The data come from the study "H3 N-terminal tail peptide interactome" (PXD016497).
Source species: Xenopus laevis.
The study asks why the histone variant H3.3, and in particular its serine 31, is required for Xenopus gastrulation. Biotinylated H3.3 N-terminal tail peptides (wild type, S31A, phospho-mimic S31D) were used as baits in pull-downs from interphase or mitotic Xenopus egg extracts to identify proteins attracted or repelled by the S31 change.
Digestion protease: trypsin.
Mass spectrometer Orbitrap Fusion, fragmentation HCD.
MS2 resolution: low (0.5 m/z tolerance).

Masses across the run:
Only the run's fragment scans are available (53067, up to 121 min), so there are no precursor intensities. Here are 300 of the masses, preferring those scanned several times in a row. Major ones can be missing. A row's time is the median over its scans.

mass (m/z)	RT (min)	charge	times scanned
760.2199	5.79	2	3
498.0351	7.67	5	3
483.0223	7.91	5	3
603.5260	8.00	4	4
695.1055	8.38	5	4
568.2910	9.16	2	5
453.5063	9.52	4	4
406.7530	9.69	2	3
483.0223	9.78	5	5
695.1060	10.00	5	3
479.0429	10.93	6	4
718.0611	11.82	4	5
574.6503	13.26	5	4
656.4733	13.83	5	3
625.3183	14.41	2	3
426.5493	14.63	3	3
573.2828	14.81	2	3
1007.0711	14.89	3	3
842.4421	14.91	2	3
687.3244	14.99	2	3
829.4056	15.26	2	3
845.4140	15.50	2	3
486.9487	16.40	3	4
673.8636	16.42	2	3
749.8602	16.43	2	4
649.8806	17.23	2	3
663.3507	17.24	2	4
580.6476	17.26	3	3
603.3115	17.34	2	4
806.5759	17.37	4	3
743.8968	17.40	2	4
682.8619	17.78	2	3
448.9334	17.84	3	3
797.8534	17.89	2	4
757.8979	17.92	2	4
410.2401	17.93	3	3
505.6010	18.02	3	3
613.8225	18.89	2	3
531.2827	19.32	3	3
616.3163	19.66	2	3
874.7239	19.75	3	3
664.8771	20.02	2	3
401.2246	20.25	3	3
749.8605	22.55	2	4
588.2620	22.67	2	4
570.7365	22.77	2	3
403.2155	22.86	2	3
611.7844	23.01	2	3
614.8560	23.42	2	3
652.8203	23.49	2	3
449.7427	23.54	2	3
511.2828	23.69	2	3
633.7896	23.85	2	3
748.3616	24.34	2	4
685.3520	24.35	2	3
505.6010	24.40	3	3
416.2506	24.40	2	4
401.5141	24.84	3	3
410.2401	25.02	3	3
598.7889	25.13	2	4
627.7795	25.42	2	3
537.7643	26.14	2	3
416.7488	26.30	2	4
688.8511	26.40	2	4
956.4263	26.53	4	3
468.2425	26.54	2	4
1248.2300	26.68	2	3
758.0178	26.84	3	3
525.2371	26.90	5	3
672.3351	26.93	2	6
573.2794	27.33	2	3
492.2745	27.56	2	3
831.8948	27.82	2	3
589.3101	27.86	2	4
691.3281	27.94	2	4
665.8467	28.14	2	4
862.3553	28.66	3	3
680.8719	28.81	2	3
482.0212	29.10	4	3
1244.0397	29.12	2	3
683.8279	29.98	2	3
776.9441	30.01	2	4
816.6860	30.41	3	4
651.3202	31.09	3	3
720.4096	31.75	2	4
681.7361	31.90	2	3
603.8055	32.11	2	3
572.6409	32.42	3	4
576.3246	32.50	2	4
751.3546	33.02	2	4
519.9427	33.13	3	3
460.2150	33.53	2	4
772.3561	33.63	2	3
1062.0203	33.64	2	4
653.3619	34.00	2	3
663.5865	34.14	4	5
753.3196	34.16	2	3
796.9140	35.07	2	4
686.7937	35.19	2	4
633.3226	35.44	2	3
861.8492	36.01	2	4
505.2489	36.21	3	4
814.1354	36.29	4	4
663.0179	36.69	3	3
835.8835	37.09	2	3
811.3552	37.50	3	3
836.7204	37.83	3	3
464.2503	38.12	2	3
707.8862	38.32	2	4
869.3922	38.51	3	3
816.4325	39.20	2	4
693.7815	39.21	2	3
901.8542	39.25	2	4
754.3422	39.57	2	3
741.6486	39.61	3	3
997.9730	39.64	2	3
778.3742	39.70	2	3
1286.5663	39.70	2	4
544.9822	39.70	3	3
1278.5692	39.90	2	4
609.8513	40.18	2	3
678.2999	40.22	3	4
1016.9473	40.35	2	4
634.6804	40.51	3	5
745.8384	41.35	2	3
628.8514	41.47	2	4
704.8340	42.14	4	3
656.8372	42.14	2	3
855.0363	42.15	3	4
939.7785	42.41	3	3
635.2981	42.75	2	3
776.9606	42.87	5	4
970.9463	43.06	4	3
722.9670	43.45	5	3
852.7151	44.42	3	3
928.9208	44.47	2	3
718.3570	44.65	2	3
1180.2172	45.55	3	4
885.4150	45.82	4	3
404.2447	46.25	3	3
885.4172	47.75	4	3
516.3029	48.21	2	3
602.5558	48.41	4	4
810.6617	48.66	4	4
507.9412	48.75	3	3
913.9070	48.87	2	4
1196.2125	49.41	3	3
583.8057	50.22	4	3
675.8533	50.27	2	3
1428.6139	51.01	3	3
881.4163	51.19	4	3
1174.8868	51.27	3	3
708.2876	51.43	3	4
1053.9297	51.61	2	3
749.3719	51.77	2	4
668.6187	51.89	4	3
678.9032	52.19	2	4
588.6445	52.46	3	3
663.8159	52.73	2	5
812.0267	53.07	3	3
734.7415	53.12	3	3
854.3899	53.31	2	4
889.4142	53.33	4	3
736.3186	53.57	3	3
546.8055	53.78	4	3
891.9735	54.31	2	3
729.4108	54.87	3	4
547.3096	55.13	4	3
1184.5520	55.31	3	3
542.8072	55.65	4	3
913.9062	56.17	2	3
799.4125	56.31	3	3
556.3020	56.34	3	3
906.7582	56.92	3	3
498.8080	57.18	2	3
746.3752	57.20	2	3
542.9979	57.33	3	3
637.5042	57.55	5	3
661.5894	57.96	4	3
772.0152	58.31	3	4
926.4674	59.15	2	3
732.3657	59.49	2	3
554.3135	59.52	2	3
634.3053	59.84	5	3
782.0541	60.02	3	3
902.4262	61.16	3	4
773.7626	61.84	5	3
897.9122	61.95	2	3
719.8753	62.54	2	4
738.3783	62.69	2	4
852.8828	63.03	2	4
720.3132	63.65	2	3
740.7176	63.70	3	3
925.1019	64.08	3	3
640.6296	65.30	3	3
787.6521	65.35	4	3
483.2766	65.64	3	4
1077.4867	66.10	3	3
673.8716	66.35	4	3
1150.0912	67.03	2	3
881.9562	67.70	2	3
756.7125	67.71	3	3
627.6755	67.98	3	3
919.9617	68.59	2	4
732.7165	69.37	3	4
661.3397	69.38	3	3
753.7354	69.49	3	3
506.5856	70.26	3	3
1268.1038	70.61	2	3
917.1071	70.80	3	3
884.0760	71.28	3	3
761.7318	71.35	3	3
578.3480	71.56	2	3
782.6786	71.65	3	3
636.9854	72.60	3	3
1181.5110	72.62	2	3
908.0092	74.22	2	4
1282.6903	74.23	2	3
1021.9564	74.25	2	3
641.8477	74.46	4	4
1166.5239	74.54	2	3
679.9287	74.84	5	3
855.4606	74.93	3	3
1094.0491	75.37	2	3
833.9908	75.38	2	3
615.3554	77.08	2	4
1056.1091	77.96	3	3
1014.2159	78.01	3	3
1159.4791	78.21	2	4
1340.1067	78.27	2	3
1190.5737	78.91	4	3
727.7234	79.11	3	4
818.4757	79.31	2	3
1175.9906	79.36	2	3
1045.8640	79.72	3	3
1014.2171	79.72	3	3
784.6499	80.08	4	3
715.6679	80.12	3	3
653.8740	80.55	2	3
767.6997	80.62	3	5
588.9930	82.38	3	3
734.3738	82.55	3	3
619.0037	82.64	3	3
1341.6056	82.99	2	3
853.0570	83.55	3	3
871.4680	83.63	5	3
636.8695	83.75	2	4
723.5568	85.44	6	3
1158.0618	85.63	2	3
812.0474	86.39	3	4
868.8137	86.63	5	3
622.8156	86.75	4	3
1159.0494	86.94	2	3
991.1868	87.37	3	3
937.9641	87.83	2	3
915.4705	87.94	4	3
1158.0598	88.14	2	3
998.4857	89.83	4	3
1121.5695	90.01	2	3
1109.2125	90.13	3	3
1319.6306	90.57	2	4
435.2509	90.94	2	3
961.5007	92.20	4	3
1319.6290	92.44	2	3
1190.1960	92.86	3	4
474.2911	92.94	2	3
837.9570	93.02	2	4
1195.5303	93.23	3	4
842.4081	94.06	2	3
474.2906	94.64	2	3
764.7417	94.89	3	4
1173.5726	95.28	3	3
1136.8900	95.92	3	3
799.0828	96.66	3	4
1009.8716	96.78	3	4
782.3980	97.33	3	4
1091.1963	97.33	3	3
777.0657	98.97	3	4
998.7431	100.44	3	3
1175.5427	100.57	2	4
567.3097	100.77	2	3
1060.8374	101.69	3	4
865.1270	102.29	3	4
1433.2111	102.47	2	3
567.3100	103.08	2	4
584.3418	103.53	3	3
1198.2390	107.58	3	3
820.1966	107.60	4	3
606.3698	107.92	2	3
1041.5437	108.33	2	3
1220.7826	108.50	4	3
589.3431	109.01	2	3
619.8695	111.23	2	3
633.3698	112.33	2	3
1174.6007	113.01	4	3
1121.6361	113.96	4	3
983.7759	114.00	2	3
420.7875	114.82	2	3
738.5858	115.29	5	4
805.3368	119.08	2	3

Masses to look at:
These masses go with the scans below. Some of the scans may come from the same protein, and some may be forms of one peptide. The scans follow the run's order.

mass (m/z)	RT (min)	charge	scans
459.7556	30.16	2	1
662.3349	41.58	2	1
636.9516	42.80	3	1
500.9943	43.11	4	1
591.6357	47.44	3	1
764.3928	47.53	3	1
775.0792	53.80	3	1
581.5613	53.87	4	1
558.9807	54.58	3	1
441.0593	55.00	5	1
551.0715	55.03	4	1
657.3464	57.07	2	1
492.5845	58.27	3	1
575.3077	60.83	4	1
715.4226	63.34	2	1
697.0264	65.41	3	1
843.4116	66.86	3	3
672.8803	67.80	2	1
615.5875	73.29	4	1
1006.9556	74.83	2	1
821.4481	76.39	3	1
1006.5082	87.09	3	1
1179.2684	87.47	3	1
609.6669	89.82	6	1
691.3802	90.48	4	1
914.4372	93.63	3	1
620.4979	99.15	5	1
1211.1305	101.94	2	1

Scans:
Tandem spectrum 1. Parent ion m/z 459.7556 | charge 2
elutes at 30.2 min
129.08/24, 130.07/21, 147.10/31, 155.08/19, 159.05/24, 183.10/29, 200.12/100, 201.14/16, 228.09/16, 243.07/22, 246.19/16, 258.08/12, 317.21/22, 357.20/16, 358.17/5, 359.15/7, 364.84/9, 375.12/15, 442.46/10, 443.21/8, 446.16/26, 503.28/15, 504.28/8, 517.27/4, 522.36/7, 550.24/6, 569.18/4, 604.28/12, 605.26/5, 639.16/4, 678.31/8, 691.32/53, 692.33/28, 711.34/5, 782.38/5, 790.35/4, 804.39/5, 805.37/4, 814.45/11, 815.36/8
Assigned peaks: 129.08 is y1-H2O | 147.10 is y1 | 159.05 is imm(W) | 200.12 is a2 | 228.09 is b2 | 246.19 is y2 | 317.21 is y3 | 503.28 is y4 | 604.28 is y5 | 605.26 is y5 isotope | 691.32 is y6 | 692.33 is y6 isotope | 804.39 is y7
First choice: NLSTWAVK
Assignment confidence: 99%
Competing matches: none in contention

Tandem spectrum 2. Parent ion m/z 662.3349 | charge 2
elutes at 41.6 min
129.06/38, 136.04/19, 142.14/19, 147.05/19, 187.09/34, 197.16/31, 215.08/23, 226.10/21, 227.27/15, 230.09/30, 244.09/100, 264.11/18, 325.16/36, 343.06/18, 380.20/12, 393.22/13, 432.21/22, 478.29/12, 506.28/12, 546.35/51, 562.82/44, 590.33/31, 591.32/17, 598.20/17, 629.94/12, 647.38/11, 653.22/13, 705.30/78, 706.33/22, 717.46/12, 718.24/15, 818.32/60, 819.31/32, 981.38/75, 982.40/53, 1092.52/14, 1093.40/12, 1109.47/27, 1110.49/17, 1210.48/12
Assigned peaks: 129.06 is y1-H2O | 136.04 is imm(Y) | 147.05 is y1 | 187.09 is a2 | 197.16 is b2-H2O | 215.08 is b2 | 226.10 is y2-H2O | 244.09 is y2 | 325.16 is b3-H2O | 343.06 is b3 | 432.21 is y4 | 478.29 is a4 | 506.28 is b4 | 590.33 is y6 | 653.22 is p-H2O 2+ | 705.30 is y7 | 706.33 is y7 isotope | 818.32 is y8 | 819.31 is y8 isotope | 981.38 is y9 | 982.40 is y9 isotope | 1092.52 is y10-NH3 | 1093.40 is y10-NH3 isotope | 1109.47 is y10 | 1110.49 is y10 isotope | 1210.48 is y11
First choice: LTQYLDSAGMPK
Assignment confidence: 99%
Competing matches: none in contention

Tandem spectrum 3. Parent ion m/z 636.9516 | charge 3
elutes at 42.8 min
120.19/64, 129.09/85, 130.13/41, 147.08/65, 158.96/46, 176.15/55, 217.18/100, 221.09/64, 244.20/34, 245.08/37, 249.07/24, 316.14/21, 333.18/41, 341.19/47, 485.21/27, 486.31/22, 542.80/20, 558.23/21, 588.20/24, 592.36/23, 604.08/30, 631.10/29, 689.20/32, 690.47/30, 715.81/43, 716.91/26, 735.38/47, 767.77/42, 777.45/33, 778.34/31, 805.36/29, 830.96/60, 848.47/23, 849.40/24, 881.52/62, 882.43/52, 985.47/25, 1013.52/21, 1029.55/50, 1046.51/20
Assigned peaks: 120.19 is imm(F) | 129.09 is y1-H2O | 147.08 is y1 | 158.96 is imm(W) | 221.09 is a2 | 249.07 is b2 | 316.14 is y2-NH3 | 333.18 is y2 | 715.81 is y11 2+ | 735.38 is y5 | 830.96 is y13 2+ | 848.47 is y6 | 881.52 is y14 2+ | 985.47 is y7
First choice: FTDDDKSDHLSWEWK
Assignment confidence: 99%
Competing matches: none in contention

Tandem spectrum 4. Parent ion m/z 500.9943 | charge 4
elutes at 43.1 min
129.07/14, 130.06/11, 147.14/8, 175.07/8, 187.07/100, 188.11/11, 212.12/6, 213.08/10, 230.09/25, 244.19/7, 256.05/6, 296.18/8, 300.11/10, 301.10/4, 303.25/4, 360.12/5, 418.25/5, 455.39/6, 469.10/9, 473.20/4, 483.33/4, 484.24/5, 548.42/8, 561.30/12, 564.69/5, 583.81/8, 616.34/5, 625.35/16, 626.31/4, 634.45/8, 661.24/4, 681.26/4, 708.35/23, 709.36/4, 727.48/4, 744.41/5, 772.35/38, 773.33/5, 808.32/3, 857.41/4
Assigned peaks: 129.07 is y1-H2O | 147.14 is y1 | 175.07 is b2 | 256.05 is b3-H2O | 303.25 is y2 | 418.25 is y3 | 455.39 is y7 2+ | 548.42 is y9 2+ | 583.81 is y10 2+ | 625.35 is y11-H2O 2+ | 634.45 is y11 2+ | 661.24 is y5 | 808.32 is y6
First choice: SSVPDFTTAADTFKDDRK
Assignment confidence: 99%
Competing matches: none in contention

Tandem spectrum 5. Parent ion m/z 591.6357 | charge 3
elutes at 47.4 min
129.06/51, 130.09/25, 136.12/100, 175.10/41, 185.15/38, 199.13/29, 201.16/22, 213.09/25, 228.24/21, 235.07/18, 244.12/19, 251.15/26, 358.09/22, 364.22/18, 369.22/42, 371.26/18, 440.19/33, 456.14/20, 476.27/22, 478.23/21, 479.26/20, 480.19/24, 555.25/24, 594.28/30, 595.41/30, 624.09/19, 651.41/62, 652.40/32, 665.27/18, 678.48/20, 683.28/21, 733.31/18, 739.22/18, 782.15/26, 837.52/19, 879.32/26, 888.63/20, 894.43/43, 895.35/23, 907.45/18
Assigned peaks: 175.10 is y1 | 185.15 is y3 2+ | 369.22 is y3 | 440.19 is y8 2+ | 480.19 is y4-NH3 | 555.25 is b6 | 594.28 is y5 | 651.41 is y6 | 652.40 is y6 isotope | 665.27 is b7-H2O | 683.28 is b7 | 739.22 is y15 2+ | 837.52 is y17 2+ or b9 | 879.32 is y8 | 894.43 is b10 | 895.35 is b10 isotope
First choice: VPVAGMQGPGPMGPQPPR
Assignment confidence: 98%
Competing matches: none in contention

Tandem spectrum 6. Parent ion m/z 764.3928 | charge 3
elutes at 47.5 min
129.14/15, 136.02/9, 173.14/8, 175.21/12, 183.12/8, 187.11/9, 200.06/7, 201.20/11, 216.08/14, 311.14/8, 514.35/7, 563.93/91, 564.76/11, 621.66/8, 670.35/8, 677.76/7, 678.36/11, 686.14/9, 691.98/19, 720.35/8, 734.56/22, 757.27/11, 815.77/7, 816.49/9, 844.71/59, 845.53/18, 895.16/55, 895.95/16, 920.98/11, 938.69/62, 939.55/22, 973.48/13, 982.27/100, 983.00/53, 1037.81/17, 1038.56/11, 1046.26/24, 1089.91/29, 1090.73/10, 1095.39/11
Assigned peaks: 136.02 is imm(Y) | 173.14 is a2 | 175.21 is y1 | 183.12 is b2-H2O | 201.20 is b2 | 311.14 is b3-H2O | 621.66 is y10 2+ | 677.76 is y11 2+ | 734.56 is y12 2+ | 757.27 is y6 | 815.77 is y13 2+ | 844.71 is y14 2+ | 895.16 is y15 2+ | 938.69 is y16 2+ | 982.27 is y17 2+ | 1046.26 is y18 2+ | 1089.91 is y19 2+
First choice: LSQSSTGYIIDVRNPEEVQR
Assignment confidence: 99%
Competing matches: none in contention

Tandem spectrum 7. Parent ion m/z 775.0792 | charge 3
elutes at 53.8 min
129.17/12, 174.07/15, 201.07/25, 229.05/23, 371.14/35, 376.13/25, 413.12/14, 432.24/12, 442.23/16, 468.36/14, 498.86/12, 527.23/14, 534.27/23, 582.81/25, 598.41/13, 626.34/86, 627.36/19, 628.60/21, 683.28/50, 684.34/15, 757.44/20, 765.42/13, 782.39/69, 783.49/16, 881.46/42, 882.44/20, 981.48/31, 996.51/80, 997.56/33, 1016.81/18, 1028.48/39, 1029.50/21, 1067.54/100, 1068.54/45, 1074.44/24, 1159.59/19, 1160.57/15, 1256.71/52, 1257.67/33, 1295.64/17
Assigned peaks: 413.12 is y3 | 468.36 is b4 | 498.86 is b10 2+ | 527.23 is y4 | 534.27 is b11 2+ or y15 3+ | 582.81 is b12 2+ | 598.41 is a6 | 626.34 is y5 or b6 | 628.60 is y11 2+ | 683.28 is y6 | 684.34 is y6 isotope | 757.44 is y14 2+ | 765.42 is y7-NH3 | 782.39 is y7 | 783.49 is y7 isotope | 881.46 is y8 or b9 | 996.51 is b10 | 997.56 is b10 isotope | 1028.48 is y9 | 1029.50 is y9 isotope | 1067.54 is b11 | 1068.54 is b11 isotope | 1159.59 is y10 | 1160.57 is y10 isotope | 1256.71 is y11 | 1257.67 is y11 isotope | 1295.64 is b13
First choice: RVVISAPSADAPMFVVGVNHEK
Assignment confidence: 99%
Competing matches: none in contention

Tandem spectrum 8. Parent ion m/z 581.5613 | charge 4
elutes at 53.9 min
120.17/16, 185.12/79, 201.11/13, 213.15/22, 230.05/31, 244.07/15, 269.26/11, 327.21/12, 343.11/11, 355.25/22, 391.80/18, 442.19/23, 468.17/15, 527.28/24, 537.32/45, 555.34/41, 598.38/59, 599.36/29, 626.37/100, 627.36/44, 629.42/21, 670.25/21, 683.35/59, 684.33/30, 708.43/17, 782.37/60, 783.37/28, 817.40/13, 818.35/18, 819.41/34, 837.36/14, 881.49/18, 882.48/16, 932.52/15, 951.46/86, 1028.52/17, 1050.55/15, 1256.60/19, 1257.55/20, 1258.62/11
Same neutral mass as scan 7, at another charge and at about the same time. Recurring here: scan 7's b4, y4, y6, y7, y9 and y11.
Assigned peaks: 120.17 is imm(F) | 327.21 is a3 | 355.25 is b3 | 391.80 is y7 2+ | 468.17 is b4 | 527.28 is y4 | 537.32 is b5-H2O | 555.34 is b5 | 598.38 is a6 | 626.37 is b6 or y5 | 683.35 is y6 | 684.33 is y6 isotope | 782.37 is y7 | 783.37 is y7 isotope | 881.49 is y8 or b9 | 1028.52 is y9 | 1050.55 is b11-NH3 | 1256.60 is y11
First choice: RVVISAPSADAPMFVVGVNHEK
Assignment confidence: 90%
Competing matches: none in contention

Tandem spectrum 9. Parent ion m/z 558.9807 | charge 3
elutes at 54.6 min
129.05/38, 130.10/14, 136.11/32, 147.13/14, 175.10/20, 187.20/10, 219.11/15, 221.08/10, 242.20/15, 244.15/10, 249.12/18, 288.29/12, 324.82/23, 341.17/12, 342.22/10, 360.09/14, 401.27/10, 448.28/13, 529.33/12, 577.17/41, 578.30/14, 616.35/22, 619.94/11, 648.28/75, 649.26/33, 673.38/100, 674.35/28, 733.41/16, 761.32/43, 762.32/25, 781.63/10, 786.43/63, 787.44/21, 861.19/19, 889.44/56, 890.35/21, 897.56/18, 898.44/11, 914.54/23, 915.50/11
Assigned peaks: 129.05 is a1 | 136.11 is imm(Y) | 175.10 is y1 | 288.29 is y2 | 324.82 is b5 2+ | 401.27 is y3 | 448.28 is b3 | 529.33 is y4 | 577.17 is b4 | 578.30 is b4 isotope | 616.35 is y5 | 648.28 is b5 | 649.26 is b5 isotope | 673.38 is y6 | 674.35 is y6 isotope | 733.41 is a6 | 761.32 is b6 | 762.32 is b6 isotope | 786.43 is y7 | 787.44 is y7 isotope | 889.44 is b7 | 890.35 is b7 isotope | 914.54 is y8 | 915.50 is y8 isotope
First choice: RYQEALQLGSQLLR
Assignment confidence: 99%
Competing matches: none in contention

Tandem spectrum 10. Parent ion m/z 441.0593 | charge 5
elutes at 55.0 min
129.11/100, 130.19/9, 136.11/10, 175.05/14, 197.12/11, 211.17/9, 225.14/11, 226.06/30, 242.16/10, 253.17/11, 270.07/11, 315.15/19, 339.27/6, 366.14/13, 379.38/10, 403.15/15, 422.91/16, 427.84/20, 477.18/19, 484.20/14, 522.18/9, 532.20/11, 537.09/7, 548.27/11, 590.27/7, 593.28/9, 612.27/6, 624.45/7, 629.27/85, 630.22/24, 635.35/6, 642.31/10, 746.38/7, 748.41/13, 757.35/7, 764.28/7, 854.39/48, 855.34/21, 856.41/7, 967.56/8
Assigned peaks: 175.05 is y1 | 315.15 is y5 2+ | 366.14 is y9 3+ | 379.38 is y6 2+ | 403.15 is y3 | 427.84 is y7 2+ | 484.20 is y8 2+ | 532.20 is y4 | 537.09 is y14 3+ | 548.27 is y9 2+ | 593.28 is b5 | 612.27 is y5-NH3 | 629.27 is y5 | 630.22 is y5 isotope | 748.41 is y13 2+ | 757.35 is y6 | 854.39 is y7 | 855.34 is y7 isotope | 967.56 is y8
First choice: VQIDHISSLIKLPKPEVER
Assignment confidence: 99%
Competing matches: none in contention

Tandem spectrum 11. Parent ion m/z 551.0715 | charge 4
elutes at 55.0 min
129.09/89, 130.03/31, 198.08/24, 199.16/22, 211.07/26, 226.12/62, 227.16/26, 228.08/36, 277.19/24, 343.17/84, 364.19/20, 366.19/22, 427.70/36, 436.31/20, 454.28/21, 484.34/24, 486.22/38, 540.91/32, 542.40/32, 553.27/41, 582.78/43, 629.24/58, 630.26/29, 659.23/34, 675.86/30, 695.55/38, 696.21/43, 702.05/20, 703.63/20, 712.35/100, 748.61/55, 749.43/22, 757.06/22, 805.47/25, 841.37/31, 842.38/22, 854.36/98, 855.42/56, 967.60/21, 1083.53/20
Same neutral mass as scan 10, in a different charge state and at about the same time. Shared peaks include that scan's y5, y7, y7 2+, y8, y8 2+, y9 3+ and y13 2+.
Assigned peaks: 211.07 is b2-NH3 | 228.08 is b2 | 366.19 is y9 3+ | 427.70 is y7 2+ | 484.34 is y8 2+ | 582.78 is y15 3+ | 629.24 is y5 | 630.26 is y5 isotope | 748.61 is y13 2+ | 805.47 is y14 2+ | 854.36 is y7 | 855.42 is y7 isotope | 967.60 is y8
First choice: VQIDHISSLIKLPKPEVER
Assignment confidence: 99%
Competing matches: none in contention

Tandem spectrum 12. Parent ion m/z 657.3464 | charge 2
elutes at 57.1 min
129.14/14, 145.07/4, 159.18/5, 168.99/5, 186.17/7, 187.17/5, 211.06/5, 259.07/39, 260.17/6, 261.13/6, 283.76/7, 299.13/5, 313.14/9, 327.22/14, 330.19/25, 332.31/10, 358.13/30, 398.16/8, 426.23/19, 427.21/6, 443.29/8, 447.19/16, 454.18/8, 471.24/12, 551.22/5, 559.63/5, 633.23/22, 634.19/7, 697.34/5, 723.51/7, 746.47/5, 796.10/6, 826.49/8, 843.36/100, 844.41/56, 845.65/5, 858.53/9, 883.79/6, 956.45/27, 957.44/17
Assigned peaks: 129.14 is y1-H2O | 145.07 is b2 | 159.18 is imm(W) | 259.07 is b3 | 330.19 is a4 | 358.13 is b4 | 443.29 is a5 | 447.19 is y4 | 454.18 is b5-NH3 | 471.24 is b5 | 551.22 is b6-NH3 | 633.23 is y5 | 634.19 is y5 isotope | 746.47 is y6 | 843.36 is y7 | 844.41 is y7 isotope | 956.45 is y8 | 957.44 is y8 isotope
First choice: SGNVLPLWGNEK
Assignment confidence: 99%
Competing matches: none in contention

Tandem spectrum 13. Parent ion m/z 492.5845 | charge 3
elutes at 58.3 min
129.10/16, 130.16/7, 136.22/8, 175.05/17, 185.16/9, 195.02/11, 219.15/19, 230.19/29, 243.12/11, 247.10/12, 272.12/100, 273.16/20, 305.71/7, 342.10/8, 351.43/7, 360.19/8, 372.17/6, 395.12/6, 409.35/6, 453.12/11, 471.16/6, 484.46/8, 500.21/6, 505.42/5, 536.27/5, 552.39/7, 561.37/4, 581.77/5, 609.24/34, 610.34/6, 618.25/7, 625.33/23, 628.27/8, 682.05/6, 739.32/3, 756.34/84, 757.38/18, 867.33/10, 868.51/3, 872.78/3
Assigned peaks: 175.05 is y1 | 219.15 is a2 | 247.10 is b2 | 272.12 is y2 | 342.10 is b3-H2O | 360.19 is b3 | 471.16 is b4-H2O | 500.21 is y4 | 536.27 is b9-H2O 2+ | 618.25 is b5 | 628.27 is y5 | 739.32 is y6-H2O
First choice: FVLEETEQLDPR
Assignment confidence: 99%
Competing matches: none in contention

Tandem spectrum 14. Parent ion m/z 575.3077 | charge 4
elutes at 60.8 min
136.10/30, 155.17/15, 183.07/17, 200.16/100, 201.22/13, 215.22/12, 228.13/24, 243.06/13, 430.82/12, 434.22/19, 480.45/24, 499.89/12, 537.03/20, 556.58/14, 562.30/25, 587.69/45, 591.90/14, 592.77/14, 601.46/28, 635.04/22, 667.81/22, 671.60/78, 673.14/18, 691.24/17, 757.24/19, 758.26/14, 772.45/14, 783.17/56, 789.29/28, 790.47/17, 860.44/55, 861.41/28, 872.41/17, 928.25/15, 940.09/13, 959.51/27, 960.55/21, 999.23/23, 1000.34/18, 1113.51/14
Assigned peaks: 136.10 is imm(Y) | 200.16 is a2 | 228.13 is b2 | 430.82 is y8 2+ | 434.22 is y4 | 480.45 is y9 2+ | 537.03 is y10 2+ | 562.30 is y5 | 601.46 is y11 2+ | 691.24 is y19 3+ | 772.45 is y7-NH3 | 789.29 is y7 | 790.47 is y7 isotope | 860.44 is y8 | 861.41 is y8 isotope | 959.51 is y9 | 960.55 is y9 isotope
First choice: NLAVGHDNYIELVANLKEGTK
Assignment confidence: 99%
Competing matches: none in contention

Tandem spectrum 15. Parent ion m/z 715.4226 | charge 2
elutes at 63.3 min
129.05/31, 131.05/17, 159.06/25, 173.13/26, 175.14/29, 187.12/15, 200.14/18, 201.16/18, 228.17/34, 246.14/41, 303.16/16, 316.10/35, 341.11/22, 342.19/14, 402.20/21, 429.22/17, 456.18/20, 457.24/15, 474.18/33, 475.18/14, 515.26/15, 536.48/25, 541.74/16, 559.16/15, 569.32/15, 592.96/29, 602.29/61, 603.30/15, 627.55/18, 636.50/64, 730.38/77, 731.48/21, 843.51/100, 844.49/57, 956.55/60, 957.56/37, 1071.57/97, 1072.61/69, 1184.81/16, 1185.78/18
Assigned peaks: 131.05 is a2 | 159.06 is b2 | 175.14 is y1 | 246.14 is b3 | 303.16 is y2 | 341.11 is b4-H2O | 402.20 is y3 | 456.18 is b5-H2O | 474.18 is b5 | 475.18 is b5 isotope | 515.26 is y4 | 536.48 is y9 2+ | 569.32 is b6-H2O | 592.96 is y10 2+ | 602.29 is y5 | 603.30 is y5 isotope | 627.55 is y11-H2O 2+ | 636.50 is y11 2+ | 730.38 is y6 | 731.48 is y6 isotope | 843.51 is y7 | 844.49 is y7 isotope | 956.55 is y8 | 957.56 is y8 isotope | 1071.57 is y9 | 1072.61 is y9 isotope | 1184.81 is y10
First choice: SASIDILQSIVKR
Assignment confidence: 99%
Competing matches: none in contention

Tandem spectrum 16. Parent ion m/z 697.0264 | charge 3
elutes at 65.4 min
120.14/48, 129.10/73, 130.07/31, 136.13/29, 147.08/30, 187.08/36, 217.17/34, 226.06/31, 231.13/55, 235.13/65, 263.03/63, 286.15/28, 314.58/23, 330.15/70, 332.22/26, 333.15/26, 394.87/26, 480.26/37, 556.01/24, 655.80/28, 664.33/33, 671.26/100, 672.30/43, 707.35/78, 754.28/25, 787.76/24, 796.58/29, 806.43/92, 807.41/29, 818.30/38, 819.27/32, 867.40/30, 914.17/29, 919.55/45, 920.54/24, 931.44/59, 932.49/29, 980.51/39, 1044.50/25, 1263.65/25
Assigned peaks: 120.14 is imm(F) | 129.10 is y1-H2O | 147.08 is y1 | 235.13 is a2 | 263.03 is b2 | 333.15 is y3 | 480.26 is y4 | 707.35 is y6 | 796.58 is b14-H2O 2+ | 806.43 is y7 | 807.41 is y7 isotope | 914.17 is y16 2+ | 919.55 is y8 | 920.54 is y8 isotope | 1263.65 is y11
First choice: FDSFSNKDQTLVVQFSVK
Assignment confidence: 99%
Competing matches: none in contention

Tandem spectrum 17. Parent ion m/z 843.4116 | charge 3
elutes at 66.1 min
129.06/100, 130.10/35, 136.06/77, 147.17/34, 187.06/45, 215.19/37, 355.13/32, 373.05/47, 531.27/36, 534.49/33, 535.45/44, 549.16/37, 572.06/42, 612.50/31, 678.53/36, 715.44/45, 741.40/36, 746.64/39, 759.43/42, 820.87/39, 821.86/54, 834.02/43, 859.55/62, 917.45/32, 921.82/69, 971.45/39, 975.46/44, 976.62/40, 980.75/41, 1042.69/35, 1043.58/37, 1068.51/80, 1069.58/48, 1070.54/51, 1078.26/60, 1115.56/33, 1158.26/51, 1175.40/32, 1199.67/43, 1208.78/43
Assigned peaks: 129.06 is y1-H2O | 136.06 is imm(Y) | 147.17 is y1 | 187.06 is a2 | 215.19 is b2 | 373.05 is b4 | 971.45 is y7 | 1042.69 is y16 2+ | 1068.51 is y8 | 1069.58 is y8 isotope | 1078.26 is y17 2+
First choice: LTGTATDCYKYLEPLYNDYRK with an M+1 precursor
Assignment confidence: 90%
Competing matches: none in contention

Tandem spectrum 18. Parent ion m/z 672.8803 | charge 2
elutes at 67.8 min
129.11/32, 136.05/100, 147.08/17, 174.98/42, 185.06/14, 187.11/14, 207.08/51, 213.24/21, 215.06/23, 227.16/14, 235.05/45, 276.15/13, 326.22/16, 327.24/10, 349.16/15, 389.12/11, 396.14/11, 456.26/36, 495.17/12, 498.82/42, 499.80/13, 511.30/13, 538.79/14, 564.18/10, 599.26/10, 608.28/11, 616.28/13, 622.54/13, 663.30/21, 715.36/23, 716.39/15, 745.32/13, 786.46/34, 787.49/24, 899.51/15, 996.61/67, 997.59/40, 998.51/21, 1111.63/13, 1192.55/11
Assigned peaks: 129.11 is y1-H2O | 147.08 is y1 | 207.08 is a2 | 235.05 is b2 | 276.15 is y2 | 349.16 is b3 | 389.12 is y3 | 498.82 is y9 2+ | 599.26 is y5-NH3 | 616.28 is y5 | 715.36 is y6 | 786.46 is y7 | 899.51 is y8 | 996.61 is y9 | 997.59 is y9 isotope
First choice: YANPLAVNILEK
Assignment confidence: 99%
Competing matches: none in contention

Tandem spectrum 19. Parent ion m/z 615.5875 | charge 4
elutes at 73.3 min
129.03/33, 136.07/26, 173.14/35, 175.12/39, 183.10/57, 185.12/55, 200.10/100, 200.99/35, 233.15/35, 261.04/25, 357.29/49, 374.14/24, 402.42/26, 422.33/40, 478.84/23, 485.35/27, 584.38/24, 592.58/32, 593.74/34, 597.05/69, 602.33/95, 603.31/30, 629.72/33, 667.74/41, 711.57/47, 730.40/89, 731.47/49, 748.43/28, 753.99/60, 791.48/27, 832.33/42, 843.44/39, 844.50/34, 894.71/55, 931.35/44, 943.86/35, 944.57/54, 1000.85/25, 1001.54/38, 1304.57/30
Compared with scan 15, the neutral mass is about 1029.49 Da heavier. Recurring here: scan 15's y1, y3, y5, y6 and y7.
Assigned peaks: 175.12 is y1 | 200.10 is b2 | 402.42 is y3 | 422.33 is y7 2+ | 478.84 is y8 2+ | 584.38 is y5-H2O | 602.33 is y5 | 603.31 is y5 isotope | 730.40 is y6 | 731.47 is y6 isotope | 748.43 is y20-NH3 3+ or y20-H2O 3+ | 753.99 is y20 3+ | 843.44 is y7 | 894.71 is y16 2+ | 943.86 is y17 2+ | 1000.85 is y18 2+
First choice: AQEMLVSDRSASIDILQSIVKR
Assignment confidence: 99%
Competing matches: none in contention

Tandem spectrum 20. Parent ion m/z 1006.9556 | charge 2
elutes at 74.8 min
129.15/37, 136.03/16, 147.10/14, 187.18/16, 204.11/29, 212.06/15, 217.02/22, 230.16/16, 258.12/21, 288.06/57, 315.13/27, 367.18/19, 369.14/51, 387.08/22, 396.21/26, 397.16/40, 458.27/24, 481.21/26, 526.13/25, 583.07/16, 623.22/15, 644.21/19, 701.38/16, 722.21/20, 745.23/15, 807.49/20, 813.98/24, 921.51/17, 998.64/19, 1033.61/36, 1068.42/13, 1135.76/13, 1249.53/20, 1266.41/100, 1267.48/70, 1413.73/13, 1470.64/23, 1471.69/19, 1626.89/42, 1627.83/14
Assigned peaks: 129.15 is y1-H2O | 136.03 is imm(Y) | 147.10 is y1 | 187.18 is y2-NH3 | 204.11 is y2 | 230.16 is a2 | 258.12 is b2 | 315.13 is b3 | 367.18 is y3 | 396.21 is b4-H2O | 397.16 is b4-NH3 | 481.21 is y4 | 526.13 is b5-NH3 | 583.07 is b6-NH3 | 644.21 is y5 | 807.49 is y6 | 921.51 is y7 | 1068.42 is y8 | 1249.53 is y10-NH3 | 1266.41 is y10 | 1267.48 is y10 isotope | 1413.73 is y11 | 1470.64 is y12 | 1471.69 is y12 isotope
First choice: QEGVEGFPTFNYYNYGK
Assignment confidence: 99%
Competing matches: none in contention

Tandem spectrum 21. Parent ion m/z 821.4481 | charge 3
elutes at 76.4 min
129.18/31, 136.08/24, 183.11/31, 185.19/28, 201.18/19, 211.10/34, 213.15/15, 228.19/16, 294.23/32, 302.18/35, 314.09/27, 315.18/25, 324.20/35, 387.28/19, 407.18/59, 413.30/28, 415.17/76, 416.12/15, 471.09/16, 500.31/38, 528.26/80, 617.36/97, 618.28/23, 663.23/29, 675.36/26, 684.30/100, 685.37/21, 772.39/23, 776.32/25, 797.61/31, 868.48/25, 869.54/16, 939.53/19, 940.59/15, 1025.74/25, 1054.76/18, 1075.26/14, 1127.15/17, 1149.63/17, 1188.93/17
Assigned peaks: 129.18 is y1-H2O | 183.11 is b2-H2O | 201.18 is b2 or y2-NH3 | 294.23 is y6 2+ | 314.09 is b3 | 413.30 is b4 | 500.31 is y5 | 675.36 is y14-NH3 2+ or y14-H2O 2+ | 684.30 is y7 | 685.37 is y7 isotope | 868.48 is y9 | 869.54 is y9 isotope | 939.53 is y10 | 1025.74 is y20 2+ | 1075.26 is y21 2+
First choice: EAIVILCKPEAELNAAIPSANPAK
Assignment confidence: 90%
Competing matches: none in contention

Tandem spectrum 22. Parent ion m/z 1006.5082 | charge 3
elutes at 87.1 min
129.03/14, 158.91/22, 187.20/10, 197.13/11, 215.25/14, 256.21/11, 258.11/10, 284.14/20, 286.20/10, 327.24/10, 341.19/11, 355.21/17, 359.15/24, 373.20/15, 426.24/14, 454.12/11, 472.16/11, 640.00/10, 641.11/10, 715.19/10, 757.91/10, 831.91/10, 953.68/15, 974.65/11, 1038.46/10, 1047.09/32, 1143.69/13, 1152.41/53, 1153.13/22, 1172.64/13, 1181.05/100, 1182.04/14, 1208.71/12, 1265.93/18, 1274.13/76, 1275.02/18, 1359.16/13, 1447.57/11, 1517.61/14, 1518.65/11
Assigned peaks: 129.03 is y1-H2O | 158.91 is imm(W) | 187.20 is a2 or b4 2+ | 197.13 is b2-H2O | 215.25 is b2 | 284.14 is b3-H2O | 355.21 is b4-H2O | 373.20 is b4 | 472.16 is b5 | 1047.09 is y19 2+ | 1152.41 is y21 2+ | 1181.05 is y22 2+ | 1359.16 is y25 2+ | 1517.61 is y14 | 1518.65 is y14 isotope
First choice: ITSAVWGPLGEYIIAGHENGELNQYSAK
Assignment confidence: 90%
Competing matches: none in contention

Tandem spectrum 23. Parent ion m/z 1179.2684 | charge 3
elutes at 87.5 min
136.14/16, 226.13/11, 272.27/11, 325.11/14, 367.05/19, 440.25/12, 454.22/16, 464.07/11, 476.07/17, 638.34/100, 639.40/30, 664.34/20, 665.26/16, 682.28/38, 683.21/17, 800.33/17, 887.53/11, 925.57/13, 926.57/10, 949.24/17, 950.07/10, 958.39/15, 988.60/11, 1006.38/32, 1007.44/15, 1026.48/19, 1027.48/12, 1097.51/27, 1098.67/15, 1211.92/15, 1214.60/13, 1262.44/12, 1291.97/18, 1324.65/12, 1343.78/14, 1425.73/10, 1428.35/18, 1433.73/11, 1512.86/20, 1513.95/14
Assigned peaks: 136.14 is imm(Y) | 272.27 is y2 | 325.11 is y3-H2O | 367.05 is b4-H2O | 440.25 is y4 | 454.22 is a5 or b9 2+ | 464.07 is b5-H2O | 638.34 is y6 | 639.40 is y6 isotope | 664.34 is b7-H2O | 682.28 is b7 | 683.21 is b7 isotope | 925.57 is y9 | 949.24 is y19 2+ | 1006.38 is b10 | 1007.44 is b10 isotope | 1026.48 is y10 | 1027.48 is y10 isotope | 1097.51 is y11 | 1098.67 is y11 isotope | 1324.65 is y13 | 1425.73 is y14 | 1512.86 is y15 | 1513.95 is y15 isotope
First choice: EPSAPSIPQVPSYQSAPSSISTNIATSSIPTPAPR
Assignment confidence: 90%
Competing matches: none in contention

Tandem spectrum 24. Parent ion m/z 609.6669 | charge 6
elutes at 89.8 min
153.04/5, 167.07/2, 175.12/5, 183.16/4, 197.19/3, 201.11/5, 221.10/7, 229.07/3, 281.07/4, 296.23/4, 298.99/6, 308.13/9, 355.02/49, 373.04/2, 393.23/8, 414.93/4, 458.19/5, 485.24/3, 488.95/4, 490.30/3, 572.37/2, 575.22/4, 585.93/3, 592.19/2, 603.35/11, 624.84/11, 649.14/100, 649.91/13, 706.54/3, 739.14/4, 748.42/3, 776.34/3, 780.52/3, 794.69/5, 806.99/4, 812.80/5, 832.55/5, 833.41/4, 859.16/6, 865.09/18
Assigned peaks: 175.12 is y1 | 183.16 is b2-H2O | 649.14 is b6
First choice: SLSPTYIELM[+15.9949]RPVSELIRPRSKPAEVREPER with an M+1 precursor
Assignment confidence: 75%
Competing matches: none in contention

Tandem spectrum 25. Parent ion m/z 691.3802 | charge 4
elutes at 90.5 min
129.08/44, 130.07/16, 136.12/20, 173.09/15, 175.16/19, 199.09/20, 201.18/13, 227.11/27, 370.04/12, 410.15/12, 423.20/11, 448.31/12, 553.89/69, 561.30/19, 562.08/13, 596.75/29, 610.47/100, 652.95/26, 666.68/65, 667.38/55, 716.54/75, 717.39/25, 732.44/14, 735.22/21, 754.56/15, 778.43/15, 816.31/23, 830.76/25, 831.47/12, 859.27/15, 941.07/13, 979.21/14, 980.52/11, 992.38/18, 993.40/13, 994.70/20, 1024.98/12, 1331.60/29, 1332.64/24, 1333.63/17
Assigned peaks: 129.08 is a1 | 175.16 is y1 | 370.04 is b7 2+ | 553.89 is b11 2+ | 561.30 is y5 | 610.47 is b12 2+ | 667.38 is b13 2+ | 716.54 is b14 2+ | 992.38 is y9 | 994.70 is b19 2+ | 1331.60 is y12
First choice: RVRPGGDTGPIILVPELCNLTGLTDR
Assignment confidence: 90%
Competing matches: none in contention

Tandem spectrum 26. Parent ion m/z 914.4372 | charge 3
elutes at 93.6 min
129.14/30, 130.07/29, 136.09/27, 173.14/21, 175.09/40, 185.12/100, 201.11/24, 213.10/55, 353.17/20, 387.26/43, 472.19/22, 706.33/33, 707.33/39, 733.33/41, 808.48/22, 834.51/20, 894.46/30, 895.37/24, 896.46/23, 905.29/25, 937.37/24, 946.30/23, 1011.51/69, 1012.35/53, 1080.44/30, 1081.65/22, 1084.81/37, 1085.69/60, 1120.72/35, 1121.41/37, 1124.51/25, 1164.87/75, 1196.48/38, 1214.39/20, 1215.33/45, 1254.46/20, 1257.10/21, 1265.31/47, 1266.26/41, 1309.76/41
Assigned peaks: 129.14 is y1-H2O | 136.09 is imm(Y) | 185.12 is a2 | 213.10 is b2 | 733.33 is y7 | 894.46 is y16 2+ | 946.30 is y17 2+ | 1011.51 is y9 or y18 2+ | 1084.81 is y19 2+ | 1120.72 is y20 2+ | 1124.51 is y10 | 1214.39 is y22 2+ | 1265.31 is y23 2+
First choice: LVTTSAFMCNSPVHEIYDGIGEMVK
Assignment confidence: 90%
Competing matches: none in contention

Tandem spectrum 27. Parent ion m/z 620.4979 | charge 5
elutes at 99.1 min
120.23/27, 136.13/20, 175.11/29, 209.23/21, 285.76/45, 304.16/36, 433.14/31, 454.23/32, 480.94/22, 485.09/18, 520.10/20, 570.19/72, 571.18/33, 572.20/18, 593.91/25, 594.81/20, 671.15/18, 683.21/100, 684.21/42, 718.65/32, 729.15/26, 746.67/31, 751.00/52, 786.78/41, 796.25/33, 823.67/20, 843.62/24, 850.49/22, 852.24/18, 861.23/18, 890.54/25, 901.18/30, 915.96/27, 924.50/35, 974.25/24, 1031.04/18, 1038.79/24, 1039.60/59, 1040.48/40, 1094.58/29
Assigned peaks: 120.23 is imm(F) | 175.11 is y1 | 285.76 is y4 2+ | 304.16 is y2 | 433.14 is y3 | 570.19 is y4 | 571.18 is y4 isotope | 593.91 is y14 3+ | 683.21 is y5 | 684.21 is y5 isotope | 718.65 is y17 3+ | 729.15 is b12 2+ | 796.25 is y6 | 890.54 is y14 2+ | 924.50 is y7 | 974.25 is b16 2+ | 1039.60 is y8 | 1040.48 is y8 isotope
First choice: VQNRDGEFELMHVDEFIDQLLHEER
Assignment confidence: 99%
Competing matches: none in contention

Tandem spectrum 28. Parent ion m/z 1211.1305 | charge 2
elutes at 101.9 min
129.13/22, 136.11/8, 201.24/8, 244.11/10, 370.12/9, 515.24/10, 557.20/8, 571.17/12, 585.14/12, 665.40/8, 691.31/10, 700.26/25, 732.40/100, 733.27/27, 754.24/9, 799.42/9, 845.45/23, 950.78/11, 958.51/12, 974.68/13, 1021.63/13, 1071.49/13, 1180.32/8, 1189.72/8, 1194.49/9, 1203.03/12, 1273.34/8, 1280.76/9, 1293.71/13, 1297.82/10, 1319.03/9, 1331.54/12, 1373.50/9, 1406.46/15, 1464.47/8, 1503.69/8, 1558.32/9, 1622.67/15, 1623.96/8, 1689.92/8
Assigned peaks: 129.13 is y1-H2O | 136.11 is imm(Y) | 557.20 is a5 | 585.14 is b5 | 700.26 is b6 | 732.40 is y8 | 733.27 is y8 isotope | 799.42 is b7 | 845.45 is y9 | 958.51 is y10 | 1203.03 is p-NH3 2+ | 1293.71 is b11 | 1406.46 is y14 | 1622.67 is y16 | 1689.92 is b15
First choice: DLKDLDVSEYDAVIIPGGFGVAK
Assignment confidence: 90%
Competing matches: none in contention

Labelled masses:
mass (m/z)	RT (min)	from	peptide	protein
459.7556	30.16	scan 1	NLSTWAVK	DJ-1/PfpI domain-containing protein (A0A974C6H4)
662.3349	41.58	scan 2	LTQYLDSAGMPK	camk2d
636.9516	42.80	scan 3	FTDDDKSDHLSWEWK	arhgdig.S
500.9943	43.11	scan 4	SSVPDFTTAADTFKDDRK	pdia5.L
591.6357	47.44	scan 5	VPVAGMQGPGPMGPQPPR	cstf2.L
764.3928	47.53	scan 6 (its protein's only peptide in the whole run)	LSQSSTGYIIDVRNPEEVQR	Rhodanese domain-containing protein (A0A974C534) (rests on one peptide)
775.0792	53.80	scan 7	RVVISAPSADAPMFVVGVNHEK	gapdh
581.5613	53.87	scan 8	RVVISAPSADAPMFVVGVNHEK	gapdh
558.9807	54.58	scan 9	RYQEALQLGSQLLR	psmd11.L
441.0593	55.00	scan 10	VQIDHISSLIKLPKPEVER	psmd11.L
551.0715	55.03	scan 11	VQIDHISSLIKLPKPEVER	psmd11.L
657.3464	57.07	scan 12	SGNVLPLWGNEK	prpf38b.L
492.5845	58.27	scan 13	FVLEETEQLDPR	prpf38a
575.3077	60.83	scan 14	NLAVGHDNYIELVANLKEGTK	pdcd6ip
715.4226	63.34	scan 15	SASIDILQSIVKR	psmd11.L
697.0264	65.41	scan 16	FDSFSNKDQTLVVQFSVK	calr.S
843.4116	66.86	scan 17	LTGTATDCYKYLEPLYNDYRK with an M+1 precursor	prpf38a
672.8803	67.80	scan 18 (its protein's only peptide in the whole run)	YANPLAVNILEK	mapk12.S (rests on one peptide)
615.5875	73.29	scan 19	AQEMLVSDRSASIDILQSIVKR	psmd11.L
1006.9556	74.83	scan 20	QEGVEGFPTFNYYNYGK	pdia5.L
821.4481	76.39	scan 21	EAIVILCKPEAELNAAIPSANPAK	pdcd6ip
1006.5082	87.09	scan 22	ITSAVWGPLGEYIIAGHENGELNQYSAK	a variant or close relative of eif3i
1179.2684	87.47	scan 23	EPSAPSIPQVPSYQSAPSSISTNIATSSIPTPAPR	pdcd6ip
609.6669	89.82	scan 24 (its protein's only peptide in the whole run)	SLSPTYIELM[+15.9949]RPVSELIRPRSKPAEVREPER with an M+1 precursor (uncertain)	Titin (A0A8J1LRF8), if the peptide is right (rests on one peptide)
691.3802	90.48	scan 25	RVRPGGDTGPIILVPELCNLTGLTDR	Piwi-like protein 1 (A0A974DSV2)
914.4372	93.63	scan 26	LVTTSAFMCNSPVHEIYDGIGEMVK	DJ-1/PfpI domain-containing protein (A0A974C6H4)
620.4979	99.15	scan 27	VQNRDGEFELMHVDEFIDQLLHEER	prpf38a
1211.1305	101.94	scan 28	DLKDLDVSEYDAVIIPGGFGVAK	DJ-1/PfpI domain-containing protein (A0A974C6H4)

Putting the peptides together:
- Scans 1, 26 and 28: 3 peptides of DJ-1/PfpI domain-containing protein (XELAEV_18038698mg, A0A974C6H4). These scans cover residues 78-108 and 194-218 of its 225 residues.
- Scans 4 and 20: 2 peptides of Protein disulfide-isomerase A5 (pdia5.L, Q6DF81). These scans cover residues 435-452 and 471-487 of its 523 residues.
- Scans 9, 10, 11, 15 and 19: 4 peptides of PCI domain-containing protein (psmd11.L, A0A974BWF1). These scans cover residues 12-33, 142-155 and 345-363 of its 422 residues.
- Scans 13, 17 and 27: 3 peptides of Pre-mRNA-splicing factor 38A (prpf38a, Q4FZQ6). These scans cover residues 109-129, 132-156 and 169-180 of its 312 residues.
- Scans 14, 21 and 23: 3 peptides of Programmed cell death 6-interacting protein (pdcd6ip, Q9W6C5). These scans cover residues 517-540, 654-674 and 715-749 of its 867 residues.